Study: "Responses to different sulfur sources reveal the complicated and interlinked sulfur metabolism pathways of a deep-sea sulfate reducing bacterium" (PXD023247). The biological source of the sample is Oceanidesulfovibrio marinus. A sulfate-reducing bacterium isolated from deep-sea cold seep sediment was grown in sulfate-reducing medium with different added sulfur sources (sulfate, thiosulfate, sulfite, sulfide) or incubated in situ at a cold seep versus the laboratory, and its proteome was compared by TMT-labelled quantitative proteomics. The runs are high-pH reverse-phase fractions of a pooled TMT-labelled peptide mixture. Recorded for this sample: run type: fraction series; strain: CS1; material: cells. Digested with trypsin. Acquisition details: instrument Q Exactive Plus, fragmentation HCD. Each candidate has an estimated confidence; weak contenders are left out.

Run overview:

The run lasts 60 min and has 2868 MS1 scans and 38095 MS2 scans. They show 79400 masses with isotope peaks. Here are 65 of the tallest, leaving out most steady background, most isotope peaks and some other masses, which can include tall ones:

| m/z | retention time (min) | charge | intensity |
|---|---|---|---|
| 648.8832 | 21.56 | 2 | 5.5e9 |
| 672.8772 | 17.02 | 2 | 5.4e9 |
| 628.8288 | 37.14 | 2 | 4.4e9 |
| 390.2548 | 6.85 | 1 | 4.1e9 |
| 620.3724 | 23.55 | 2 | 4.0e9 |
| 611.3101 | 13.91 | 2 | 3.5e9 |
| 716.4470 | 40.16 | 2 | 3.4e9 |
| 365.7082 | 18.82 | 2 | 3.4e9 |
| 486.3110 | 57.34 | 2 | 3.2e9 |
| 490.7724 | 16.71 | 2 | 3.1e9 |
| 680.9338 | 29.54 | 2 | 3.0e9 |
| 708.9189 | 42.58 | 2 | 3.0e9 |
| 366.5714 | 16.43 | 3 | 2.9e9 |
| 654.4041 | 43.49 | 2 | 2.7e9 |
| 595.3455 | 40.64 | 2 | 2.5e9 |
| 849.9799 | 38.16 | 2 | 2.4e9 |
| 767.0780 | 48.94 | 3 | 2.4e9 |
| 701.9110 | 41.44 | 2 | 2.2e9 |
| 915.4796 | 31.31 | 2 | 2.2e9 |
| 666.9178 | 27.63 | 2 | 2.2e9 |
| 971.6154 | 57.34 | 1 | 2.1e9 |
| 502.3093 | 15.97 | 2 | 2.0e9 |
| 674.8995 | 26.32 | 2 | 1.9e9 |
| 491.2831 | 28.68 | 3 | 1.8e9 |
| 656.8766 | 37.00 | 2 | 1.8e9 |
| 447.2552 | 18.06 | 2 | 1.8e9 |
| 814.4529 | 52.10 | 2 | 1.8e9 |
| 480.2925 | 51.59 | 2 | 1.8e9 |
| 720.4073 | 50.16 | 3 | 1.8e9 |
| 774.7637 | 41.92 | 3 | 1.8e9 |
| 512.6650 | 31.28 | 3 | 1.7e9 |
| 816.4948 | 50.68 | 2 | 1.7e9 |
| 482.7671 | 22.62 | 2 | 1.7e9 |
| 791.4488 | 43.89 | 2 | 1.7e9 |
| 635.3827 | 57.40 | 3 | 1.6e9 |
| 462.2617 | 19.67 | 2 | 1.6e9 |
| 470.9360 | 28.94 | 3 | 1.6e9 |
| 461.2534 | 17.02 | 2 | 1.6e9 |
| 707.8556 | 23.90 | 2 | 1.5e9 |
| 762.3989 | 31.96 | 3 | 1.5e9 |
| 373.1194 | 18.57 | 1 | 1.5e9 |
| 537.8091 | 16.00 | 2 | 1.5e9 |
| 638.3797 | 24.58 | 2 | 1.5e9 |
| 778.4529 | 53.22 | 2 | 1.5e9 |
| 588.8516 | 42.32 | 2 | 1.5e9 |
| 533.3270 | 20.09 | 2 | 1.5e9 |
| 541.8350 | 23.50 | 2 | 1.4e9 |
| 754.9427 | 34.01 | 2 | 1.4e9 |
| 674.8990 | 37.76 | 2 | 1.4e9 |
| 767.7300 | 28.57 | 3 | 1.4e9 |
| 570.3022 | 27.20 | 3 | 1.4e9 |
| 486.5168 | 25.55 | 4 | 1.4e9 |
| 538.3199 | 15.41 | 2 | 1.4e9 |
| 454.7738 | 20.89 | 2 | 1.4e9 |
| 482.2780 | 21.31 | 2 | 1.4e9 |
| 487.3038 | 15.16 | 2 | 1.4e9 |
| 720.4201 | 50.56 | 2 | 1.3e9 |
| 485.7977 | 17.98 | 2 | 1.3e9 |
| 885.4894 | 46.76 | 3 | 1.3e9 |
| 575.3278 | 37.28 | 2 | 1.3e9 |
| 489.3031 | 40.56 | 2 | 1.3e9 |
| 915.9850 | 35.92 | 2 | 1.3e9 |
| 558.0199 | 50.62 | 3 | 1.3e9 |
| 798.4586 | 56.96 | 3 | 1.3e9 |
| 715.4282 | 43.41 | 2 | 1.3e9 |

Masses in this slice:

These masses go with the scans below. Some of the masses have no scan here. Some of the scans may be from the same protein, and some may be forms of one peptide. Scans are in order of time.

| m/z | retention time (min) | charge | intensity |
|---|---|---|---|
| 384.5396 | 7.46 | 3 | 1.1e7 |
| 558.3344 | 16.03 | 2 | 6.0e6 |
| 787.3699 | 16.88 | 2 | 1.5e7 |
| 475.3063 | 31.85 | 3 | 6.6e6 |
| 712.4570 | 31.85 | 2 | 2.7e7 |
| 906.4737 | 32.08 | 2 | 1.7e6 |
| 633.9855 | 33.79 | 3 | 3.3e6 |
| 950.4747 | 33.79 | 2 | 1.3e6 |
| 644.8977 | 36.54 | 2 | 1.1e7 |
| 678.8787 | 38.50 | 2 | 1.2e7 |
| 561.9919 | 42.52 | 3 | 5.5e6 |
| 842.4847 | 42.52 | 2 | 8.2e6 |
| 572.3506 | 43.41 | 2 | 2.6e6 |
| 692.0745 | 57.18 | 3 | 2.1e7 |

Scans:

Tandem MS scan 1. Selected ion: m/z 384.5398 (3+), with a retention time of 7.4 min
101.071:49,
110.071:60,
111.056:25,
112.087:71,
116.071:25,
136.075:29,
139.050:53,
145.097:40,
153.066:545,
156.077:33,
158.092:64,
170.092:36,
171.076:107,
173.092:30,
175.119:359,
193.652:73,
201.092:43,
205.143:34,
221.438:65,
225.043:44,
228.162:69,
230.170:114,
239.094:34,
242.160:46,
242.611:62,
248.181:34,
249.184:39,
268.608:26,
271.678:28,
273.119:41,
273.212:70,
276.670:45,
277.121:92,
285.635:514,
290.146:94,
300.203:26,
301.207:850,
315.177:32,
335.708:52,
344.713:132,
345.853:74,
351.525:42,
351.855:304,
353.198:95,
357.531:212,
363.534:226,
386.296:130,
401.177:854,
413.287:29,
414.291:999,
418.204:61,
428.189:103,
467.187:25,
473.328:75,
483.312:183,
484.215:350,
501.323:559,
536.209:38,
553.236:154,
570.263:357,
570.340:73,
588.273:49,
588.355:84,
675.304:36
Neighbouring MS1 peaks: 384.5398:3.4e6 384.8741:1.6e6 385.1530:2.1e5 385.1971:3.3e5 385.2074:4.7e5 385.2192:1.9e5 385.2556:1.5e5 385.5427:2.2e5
Peak identities: no assignments
Best match: unidentified

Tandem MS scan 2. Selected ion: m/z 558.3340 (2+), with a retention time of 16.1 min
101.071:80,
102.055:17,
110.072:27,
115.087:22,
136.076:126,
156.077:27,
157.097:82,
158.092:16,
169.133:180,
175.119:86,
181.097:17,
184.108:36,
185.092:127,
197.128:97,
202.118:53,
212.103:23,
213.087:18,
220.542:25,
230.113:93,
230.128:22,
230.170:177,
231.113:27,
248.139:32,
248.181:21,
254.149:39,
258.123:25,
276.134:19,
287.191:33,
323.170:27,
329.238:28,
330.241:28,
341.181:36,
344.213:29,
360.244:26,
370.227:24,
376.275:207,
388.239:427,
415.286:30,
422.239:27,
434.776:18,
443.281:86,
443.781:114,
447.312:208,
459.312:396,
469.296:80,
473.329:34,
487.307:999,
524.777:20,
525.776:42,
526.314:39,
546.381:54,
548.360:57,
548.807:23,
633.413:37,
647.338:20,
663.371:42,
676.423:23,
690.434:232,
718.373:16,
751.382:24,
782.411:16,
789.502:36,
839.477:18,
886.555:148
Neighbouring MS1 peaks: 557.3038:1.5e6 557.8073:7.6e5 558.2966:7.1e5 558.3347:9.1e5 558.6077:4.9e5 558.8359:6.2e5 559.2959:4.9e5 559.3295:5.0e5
Peak identities: no assignments
Best match: unassigned

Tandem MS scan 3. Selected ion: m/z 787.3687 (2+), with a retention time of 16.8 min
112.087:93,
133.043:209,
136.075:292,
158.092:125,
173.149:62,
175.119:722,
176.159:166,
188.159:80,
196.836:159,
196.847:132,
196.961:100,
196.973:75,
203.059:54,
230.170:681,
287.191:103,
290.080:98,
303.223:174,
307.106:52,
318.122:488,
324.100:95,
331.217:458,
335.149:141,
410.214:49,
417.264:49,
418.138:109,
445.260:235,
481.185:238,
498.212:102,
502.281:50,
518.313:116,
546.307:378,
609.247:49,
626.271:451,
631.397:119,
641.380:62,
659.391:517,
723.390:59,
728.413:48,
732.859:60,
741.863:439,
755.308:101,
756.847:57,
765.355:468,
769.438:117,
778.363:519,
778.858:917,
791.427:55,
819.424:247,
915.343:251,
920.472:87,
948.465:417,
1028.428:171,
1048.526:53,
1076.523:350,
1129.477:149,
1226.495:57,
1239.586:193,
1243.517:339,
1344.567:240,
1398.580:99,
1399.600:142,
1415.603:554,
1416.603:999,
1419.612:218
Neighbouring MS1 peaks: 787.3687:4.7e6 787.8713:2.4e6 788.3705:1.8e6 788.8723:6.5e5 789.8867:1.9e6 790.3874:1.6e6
Peak identities:
778.858	precursor-NH3 2+
175.119	y1
230.170	cleaved tag
778.363	precursor-H2O 2+
659.391	b4
318.122	y2-NH3
331.217	b1
626.271	y4
948.465	b6
546.307	b3
1076.523	b7
1243.517	y9
136.075	imm Y
915.343	y6
819.424	b5
481.185	y3-NH3
445.260	b2
133.043	imm C(cam)
1239.586	b8
303.223	a1
1028.428	y7
1129.477	y8
335.149	y2
158.092	y1-NH3
631.397	a4
518.313	a3
418.138	int C(cam)EQ
498.212	y3
755.308	y5
290.080	int C(cam)E
324.100	int YC(cam)
112.087	imm R-NH3
920.472	a6
641.380	b4-H2O
1226.495	y9-NH3
791.427	a5
1048.526	a7
609.247	y4-NH3
417.264	a2
Best match: (tmt)-TNTIC(cam)EQYC(cam)R
P(correct): 99%
Protein: Cysteine rich repeat-containing protein (DQK91_09255, A0A6P1ZHM9)

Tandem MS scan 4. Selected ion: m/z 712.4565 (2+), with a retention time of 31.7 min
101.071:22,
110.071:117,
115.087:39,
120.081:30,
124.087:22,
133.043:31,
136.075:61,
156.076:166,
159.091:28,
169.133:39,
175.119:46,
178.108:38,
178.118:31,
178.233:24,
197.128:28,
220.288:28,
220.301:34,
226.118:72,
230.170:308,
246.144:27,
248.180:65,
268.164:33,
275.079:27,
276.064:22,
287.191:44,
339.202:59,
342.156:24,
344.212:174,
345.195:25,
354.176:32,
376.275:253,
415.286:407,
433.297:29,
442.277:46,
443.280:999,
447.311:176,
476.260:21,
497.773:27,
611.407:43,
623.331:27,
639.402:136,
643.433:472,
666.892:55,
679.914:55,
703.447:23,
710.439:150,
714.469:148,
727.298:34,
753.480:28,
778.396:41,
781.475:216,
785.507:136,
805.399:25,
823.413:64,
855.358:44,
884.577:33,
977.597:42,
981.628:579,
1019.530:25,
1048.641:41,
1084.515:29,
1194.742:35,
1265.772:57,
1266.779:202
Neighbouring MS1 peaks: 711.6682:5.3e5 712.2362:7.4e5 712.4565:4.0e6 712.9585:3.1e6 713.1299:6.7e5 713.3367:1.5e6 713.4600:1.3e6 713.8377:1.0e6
Peak identities:
443.280	b3
981.628	y8
643.433	y4
415.286	a3
230.170	cleaved tag
376.275	y1
781.475	b7
447.311	y2
344.212	b2
710.439	b6
714.469	y5
785.507	y6
639.402	b5
339.202	int PVAA
287.191	b1
611.407	a5
977.597	b9
1048.641	b10
169.133	int VP-CO
884.577	y7
268.164	int PVA
753.480	a7
197.128	int VP
703.447	precursor-H2O 2+
Best match: (tmt)-GGVPVAAPVAK(tmt)
P(correct): 99%
Protein: Phosphoribosyltransferase (E8L03_08765, A0ABX6NEH8)

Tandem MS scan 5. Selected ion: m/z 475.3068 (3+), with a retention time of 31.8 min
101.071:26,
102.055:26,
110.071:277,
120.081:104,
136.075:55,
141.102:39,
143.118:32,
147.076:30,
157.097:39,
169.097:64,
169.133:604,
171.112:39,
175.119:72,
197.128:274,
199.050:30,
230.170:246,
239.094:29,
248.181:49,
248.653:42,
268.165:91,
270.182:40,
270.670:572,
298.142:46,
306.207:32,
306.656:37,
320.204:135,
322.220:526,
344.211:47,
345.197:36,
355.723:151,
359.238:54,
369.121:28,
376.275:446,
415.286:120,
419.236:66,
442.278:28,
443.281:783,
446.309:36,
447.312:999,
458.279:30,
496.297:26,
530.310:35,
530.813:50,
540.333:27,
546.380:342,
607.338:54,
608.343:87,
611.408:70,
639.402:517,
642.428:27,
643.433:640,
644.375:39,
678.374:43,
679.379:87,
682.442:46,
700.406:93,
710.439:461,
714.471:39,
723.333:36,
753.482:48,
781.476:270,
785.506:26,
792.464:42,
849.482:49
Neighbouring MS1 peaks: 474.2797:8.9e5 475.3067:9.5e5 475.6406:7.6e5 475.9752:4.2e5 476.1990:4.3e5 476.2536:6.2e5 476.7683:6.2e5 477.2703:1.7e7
The same neutral mass as scan 4, at another charge and at about the same time. Shared peaks include scan 4's b5, b6, b7, y1, y2, y4, y5 and y6.
Peak identities:
447.312	y2
443.281	b3
643.433	y4
169.133	int VP-CO
322.220	y4 2+
639.402	b5
710.439	b6
376.275	y1
546.380	y3
197.128	int VP
781.476	b7
230.170	cleaved tag
415.286	a3
268.165	int PVA
611.408	a5
169.097	int AP
753.482	a7
344.211	b2
682.442	a6
157.097	int GV
141.102	int AP-CO
714.471	y5
171.112	int VA
143.118	int VA-CO
540.333	b4
785.506	y6
Best match: (tmt)-GGVPVAAPVAK(tmt)
P(correct): 99%
Protein: Phosphoribosyltransferase (E8L03_08765, A0ABX6NEH8)

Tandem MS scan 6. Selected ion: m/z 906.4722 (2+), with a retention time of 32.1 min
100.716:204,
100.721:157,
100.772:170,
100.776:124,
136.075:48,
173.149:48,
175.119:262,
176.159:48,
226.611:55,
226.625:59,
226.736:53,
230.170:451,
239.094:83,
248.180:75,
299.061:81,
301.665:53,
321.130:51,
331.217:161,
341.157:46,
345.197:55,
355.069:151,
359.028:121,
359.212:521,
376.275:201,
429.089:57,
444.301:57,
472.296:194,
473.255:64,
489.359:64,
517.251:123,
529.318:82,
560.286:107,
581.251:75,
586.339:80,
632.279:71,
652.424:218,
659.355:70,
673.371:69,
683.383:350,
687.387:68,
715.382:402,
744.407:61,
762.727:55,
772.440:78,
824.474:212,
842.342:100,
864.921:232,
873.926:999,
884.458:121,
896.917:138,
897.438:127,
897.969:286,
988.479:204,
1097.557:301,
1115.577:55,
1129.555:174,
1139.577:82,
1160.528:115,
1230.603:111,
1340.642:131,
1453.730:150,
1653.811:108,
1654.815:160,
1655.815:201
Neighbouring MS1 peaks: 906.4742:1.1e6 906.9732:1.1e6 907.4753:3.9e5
Peak identities:
359.212	b1
230.170	cleaved tag
652.424	y3
824.474	y5
988.479	b7
376.275	y1
331.217	a1
1453.730	y11
1160.528	b9
560.286	b3
1139.577	y8
673.371	b4
489.359	y2
473.255	b2
744.407	b5
136.075	imm Y
Best match: (tmt)-ENSLAEDGDYLK(tmt)
P(correct): 99%
Protein: Uncharacterized protein (E8L03_10690, A0ABX6NFI0)

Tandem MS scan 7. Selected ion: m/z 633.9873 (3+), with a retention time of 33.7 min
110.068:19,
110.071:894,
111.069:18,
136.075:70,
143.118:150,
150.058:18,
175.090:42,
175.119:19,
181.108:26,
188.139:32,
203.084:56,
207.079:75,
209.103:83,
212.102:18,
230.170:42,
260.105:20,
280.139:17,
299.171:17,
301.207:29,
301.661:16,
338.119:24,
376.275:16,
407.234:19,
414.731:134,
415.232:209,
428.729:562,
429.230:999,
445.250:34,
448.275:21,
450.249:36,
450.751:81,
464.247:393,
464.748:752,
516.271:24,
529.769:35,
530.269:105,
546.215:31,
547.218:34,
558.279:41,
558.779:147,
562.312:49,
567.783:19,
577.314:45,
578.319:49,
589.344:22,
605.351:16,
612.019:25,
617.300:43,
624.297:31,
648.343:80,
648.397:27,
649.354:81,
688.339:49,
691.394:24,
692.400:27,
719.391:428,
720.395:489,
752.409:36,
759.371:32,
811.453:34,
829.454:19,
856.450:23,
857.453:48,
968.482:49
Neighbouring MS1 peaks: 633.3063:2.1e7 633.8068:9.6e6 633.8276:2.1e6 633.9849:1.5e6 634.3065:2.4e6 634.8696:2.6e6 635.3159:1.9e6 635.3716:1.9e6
Peak identities:
136.075	imm Y
688.339	y7
617.300	y6
230.170	cleaved tag
445.250	y4
811.453	b5
759.371	y8
648.397	b4
175.119	y1
Best match: (tmt)-LFSAYNDTAAGDAAQR
P(correct): 90%
Protein: Sugar O-acetyltransferase (E8L03_04710, A0ABX6NCE3)

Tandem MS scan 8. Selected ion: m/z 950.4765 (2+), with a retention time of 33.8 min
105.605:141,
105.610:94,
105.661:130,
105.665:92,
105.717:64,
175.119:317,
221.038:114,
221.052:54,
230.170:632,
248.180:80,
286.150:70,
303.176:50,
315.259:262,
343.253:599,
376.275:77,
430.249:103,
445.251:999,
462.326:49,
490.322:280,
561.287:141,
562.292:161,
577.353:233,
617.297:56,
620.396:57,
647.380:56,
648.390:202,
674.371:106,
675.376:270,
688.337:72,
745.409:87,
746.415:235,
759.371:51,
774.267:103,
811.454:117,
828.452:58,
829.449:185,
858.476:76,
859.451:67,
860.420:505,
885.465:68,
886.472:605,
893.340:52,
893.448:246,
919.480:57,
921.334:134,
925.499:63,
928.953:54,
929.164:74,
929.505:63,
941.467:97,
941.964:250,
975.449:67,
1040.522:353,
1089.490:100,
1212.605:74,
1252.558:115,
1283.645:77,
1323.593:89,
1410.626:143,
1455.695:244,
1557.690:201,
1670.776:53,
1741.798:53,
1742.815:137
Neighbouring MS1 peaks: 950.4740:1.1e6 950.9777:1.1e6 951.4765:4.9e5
Same neutral mass as scan 7, in a different charge state and at about the same time. Recurring here: scan 7's b4, b5, y1, y4, y6, y7 and y8.
Peak identities:
445.251	y4
230.170	cleaved tag
343.253	b1
860.420	y9
1040.522	b7
175.119	y1
490.322	b2
315.259	a1
941.964	precursor-NH3 2+
1455.695	b12
577.353	b3
648.390	b4
1557.690	y15
1410.626	y14
811.454	b5
1252.558	y12
1089.490	y11
941.467	precursor-H2O 2+
1323.593	y13
1283.645	b10
1212.605	b9
688.337	y7
286.150	y2-NH3
975.449	y10
925.499	b6
620.396	a4
617.297	y6
759.371	y8
303.176	y2
462.326	a2
Best match: (tmt)-LFSAYNDTAAGDAAQR
P(correct): 99%
Protein: Sugar O-acetyltransferase (E8L03_04710, A0ABX6NCE3)

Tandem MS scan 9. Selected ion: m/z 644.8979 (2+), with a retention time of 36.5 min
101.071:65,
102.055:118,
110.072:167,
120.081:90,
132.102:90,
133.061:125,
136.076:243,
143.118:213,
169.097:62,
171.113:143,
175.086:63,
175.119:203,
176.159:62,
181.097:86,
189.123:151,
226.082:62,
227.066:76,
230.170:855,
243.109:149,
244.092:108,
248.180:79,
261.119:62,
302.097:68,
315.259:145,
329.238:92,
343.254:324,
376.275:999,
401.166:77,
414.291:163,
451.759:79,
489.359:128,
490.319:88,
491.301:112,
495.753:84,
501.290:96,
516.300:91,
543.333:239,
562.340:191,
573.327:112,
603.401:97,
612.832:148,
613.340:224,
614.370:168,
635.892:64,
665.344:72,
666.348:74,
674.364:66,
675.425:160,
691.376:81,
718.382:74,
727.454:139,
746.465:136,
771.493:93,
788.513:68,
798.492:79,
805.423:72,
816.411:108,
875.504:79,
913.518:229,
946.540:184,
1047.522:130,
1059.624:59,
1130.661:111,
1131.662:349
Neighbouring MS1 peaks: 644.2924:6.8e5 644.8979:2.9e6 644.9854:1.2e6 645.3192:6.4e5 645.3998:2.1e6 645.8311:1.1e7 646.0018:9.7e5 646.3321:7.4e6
Peak identities:
376.275	y1
230.170	cleaved tag
343.254	b1
543.333	b3
913.518	b7
562.340	y3
946.540	y7
614.370	b4
414.291	b2
675.425	y4
315.259	a1
727.454	b5
746.465	y5
102.055	imm E
491.301	y2
875.504	y6
798.492	b6
635.892	precursor-H2O 2+
Best match: (tmt)-LAEALADK(tmt)
P(correct): 99%
Protein: Phosphoribosyltransferase (E8L03_08765, A0ABX6NEH8)

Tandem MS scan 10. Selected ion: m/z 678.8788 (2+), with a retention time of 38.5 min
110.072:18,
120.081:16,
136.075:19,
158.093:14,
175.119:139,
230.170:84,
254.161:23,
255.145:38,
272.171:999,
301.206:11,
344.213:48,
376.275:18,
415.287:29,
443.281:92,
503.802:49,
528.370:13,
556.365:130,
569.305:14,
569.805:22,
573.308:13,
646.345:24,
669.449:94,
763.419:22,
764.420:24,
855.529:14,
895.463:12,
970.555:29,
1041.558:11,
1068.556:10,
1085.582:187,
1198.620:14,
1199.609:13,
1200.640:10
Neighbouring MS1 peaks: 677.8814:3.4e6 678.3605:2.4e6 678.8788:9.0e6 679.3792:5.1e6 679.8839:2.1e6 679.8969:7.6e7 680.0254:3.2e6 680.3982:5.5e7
Peak identities:
272.171	y2
1085.582	b7
175.119	y1
556.365	b3
669.449	b4
443.281	b2
230.170	cleaved tag
344.213	b1
255.145	y2-NH3
970.555	b6
415.287	a2
254.161	y2-H2O
158.093	y1-NH3
855.529	b5
528.370	a3
1068.556	b7-NH3
Best match: (tmt)-NVIIWDDPR
P(correct): 98%
Protein: Uncharacterized protein (DQK91_16075, A0A6P1ZEL2)

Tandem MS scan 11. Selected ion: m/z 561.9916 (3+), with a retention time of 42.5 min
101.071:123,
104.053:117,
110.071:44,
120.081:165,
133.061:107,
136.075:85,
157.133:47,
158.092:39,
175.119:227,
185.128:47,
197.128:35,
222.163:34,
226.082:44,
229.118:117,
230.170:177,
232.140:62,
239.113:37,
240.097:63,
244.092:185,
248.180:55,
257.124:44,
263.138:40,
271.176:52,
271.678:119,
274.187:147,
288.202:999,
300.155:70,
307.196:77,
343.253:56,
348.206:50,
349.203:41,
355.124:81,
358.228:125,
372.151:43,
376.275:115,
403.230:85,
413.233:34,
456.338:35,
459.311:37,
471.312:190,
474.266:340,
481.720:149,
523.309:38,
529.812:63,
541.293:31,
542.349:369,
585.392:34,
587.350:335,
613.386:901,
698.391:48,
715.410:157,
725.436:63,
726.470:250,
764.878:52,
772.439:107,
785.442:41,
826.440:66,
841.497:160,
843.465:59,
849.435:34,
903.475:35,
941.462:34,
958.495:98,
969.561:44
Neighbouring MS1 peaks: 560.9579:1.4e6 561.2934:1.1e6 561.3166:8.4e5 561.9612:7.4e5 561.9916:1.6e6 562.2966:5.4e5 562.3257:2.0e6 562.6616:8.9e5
Peak identities:
288.202	y2
613.386	b4
542.349	b3
474.266	y4
587.350	y5
726.470	b5
175.119	y1
471.312	b2
244.092	int DQ
230.170	cleaved tag
841.497	b6
715.410	y6
358.228	b1
101.071	imm Q
229.118	int ID
958.495	y8
403.230	y3
300.155	int AID
826.440	y7-NH3
843.465	y7
271.176	y2-NH3
185.128	int IA
157.133	int IA-CO
257.124	int QQ
969.561	b7
372.151	int DQQ
349.203	y6-H2O 2+
158.092	y1-NH3
585.392	a4
413.233	y7-H2O 2+
941.462	y8-NH3
Best match: (tmt)-QIAAIDQQIADLR
P(correct): 99%
Protein: Uncharacterized protein (DQK91_16075, A0A6P1ZEL2)

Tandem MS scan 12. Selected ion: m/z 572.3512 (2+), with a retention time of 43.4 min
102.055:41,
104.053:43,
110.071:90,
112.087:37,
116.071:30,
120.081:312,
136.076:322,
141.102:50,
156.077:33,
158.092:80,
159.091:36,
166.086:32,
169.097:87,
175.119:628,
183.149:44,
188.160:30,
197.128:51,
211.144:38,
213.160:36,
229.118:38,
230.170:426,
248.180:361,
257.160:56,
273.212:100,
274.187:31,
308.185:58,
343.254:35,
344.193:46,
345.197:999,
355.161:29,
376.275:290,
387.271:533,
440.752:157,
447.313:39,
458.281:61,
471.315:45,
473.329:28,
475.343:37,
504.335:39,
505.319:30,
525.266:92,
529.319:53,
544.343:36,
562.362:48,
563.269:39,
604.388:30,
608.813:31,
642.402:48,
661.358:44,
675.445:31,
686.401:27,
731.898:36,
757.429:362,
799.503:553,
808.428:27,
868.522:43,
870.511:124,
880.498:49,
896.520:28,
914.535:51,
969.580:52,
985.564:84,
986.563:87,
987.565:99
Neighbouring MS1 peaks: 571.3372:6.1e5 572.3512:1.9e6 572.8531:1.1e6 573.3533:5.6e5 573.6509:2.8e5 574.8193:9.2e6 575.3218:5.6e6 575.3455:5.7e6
Peak identities:
345.197	b1
175.119	y1
799.503	y7
387.271	y3
230.170	cleaved tag
757.429	b5
870.511	b6
158.092	y1-NH3
458.281	b2
257.160	y2-NH3
529.319	b3
969.580	b7
642.402	b4
229.118	int LD
112.087	imm R-NH3
213.160	int LV
274.187	y2
Best match: (tmt)-N(deam)LALDLVR
P(correct): 99%
Protein: Fructose-1,6-bisphosphatase (glpX, A0A6P1ZMW9)

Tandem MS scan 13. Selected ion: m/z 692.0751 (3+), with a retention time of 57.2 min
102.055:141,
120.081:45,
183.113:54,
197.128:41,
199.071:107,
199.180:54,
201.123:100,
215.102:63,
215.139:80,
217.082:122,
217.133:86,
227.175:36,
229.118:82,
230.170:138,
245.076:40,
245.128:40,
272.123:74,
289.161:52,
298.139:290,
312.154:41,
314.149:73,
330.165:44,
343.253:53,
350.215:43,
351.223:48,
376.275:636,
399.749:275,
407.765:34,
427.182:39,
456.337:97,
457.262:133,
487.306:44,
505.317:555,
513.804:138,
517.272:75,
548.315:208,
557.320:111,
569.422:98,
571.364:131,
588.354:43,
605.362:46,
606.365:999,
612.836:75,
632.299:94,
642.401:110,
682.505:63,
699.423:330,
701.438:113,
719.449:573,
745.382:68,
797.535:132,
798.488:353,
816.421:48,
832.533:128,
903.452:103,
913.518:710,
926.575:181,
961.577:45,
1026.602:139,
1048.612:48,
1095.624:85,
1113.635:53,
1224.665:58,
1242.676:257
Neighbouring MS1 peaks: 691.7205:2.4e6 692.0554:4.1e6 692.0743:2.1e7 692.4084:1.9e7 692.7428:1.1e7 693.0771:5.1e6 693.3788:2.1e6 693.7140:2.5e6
Peak identities:
606.365	y3
913.518	b7
376.275	y1
719.449	y4
505.317	y2
798.488	b6
699.423	b5
1242.676	b10
102.055	imm E
1026.602	b8
230.170	cleaved tag
457.262	int EILT
571.364	b3
832.533	y5
217.082	int SE
701.438	y4-H2O
642.401	b4
199.071	int SE-H2O
201.123	int LS
456.337	b2
1095.624	b9-H2O
229.118	int LD
215.139	int LT
272.123	int GVD
215.102	int VD
1224.665	b10-H2O
199.180	int IL-CO
183.113	int LS-H2O
1113.635	b9
343.253	b1
1048.612	y7
351.223	y4-H2O 2+
961.577	y6
487.306	y2-H2O
330.165	int LSE
588.354	y3-H2O
312.154	int LSE-H2O
197.128	int LT-H2O
227.175	int IL
407.765	y5-H2O 2+
Best match: (tmt)-LLDAGVDLSEILTEK(tmt)
P(correct): 99%
Protein: Fructose-1,6-bisphosphatase (glpX, A0A6P1ZMW9)

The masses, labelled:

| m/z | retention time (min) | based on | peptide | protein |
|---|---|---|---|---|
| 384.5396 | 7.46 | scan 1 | unlabelled | - |
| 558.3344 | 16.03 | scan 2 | unlabelled | - |
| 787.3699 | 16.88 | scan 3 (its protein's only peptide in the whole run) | (tmt)-TNTIC(cam)EQYC(cam)R | Cysteine rich repeat-containing protein (A0A6P1ZHM9) (rests on one peptide) |
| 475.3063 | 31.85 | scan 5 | (tmt)-GGVPVAAPVAK(tmt) | Phosphoribosyltransferase (A0ABX6NEH8) |
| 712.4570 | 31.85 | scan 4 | (tmt)-GGVPVAAPVAK(tmt) | Phosphoribosyltransferase (A0ABX6NEH8) |
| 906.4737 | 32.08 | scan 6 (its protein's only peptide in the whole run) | (tmt)-ENSLAEDGDYLK(tmt) | Uncharacterized protein (A0ABX6NFI0) (rests on one peptide) |
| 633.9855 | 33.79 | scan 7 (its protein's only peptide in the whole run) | (tmt)-LFSAYNDTAAGDAAQR | Sugar O-acetyltransferase (A0ABX6NCE3) (rests on one peptide) |
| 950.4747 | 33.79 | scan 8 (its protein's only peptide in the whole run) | (tmt)-LFSAYNDTAAGDAAQR | Sugar O-acetyltransferase (A0ABX6NCE3) (rests on one peptide) |
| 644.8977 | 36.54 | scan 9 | (tmt)-LAEALADK(tmt) | Phosphoribosyltransferase (A0ABX6NEH8) |
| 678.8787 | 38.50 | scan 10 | (tmt)-NVIIWDDPR | Uncharacterized protein (A0A6P1ZEL2) |
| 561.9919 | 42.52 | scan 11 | (tmt)-QIAAIDQQIADLR | Uncharacterized protein (A0A6P1ZEL2) |
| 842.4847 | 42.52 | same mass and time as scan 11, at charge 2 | (tmt)-QIAAIDQQIADLR | Uncharacterized protein (A0A6P1ZEL2) |
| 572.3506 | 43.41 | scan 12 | (tmt)-N(deam)LALDLVR | glpX |
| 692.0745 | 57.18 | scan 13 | (tmt)-LLDAGVDLSEILTEK(tmt) | glpX |

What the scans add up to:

- Scans 4, 5 and 9: 2 peptides of Phosphoribosyltransferase (E8L03_08765, A0ABX6NEH8). These scans cover residues 13-20 and 34-44 of its 210 residues.
- Scans 10 and 11: 2 peptides of Uncharacterized protein (DQK91_16075, A0A6P1ZEL2). These scans cover residues 44-52 and 112-124 of its 210 residues.
- Scans 12 and 13: 2 peptides of Fructose-1,6-bisphosphatase (glpX, A0A6P1ZMW9). These scans cover residues 7-14 and 247-261 of its 327 residues.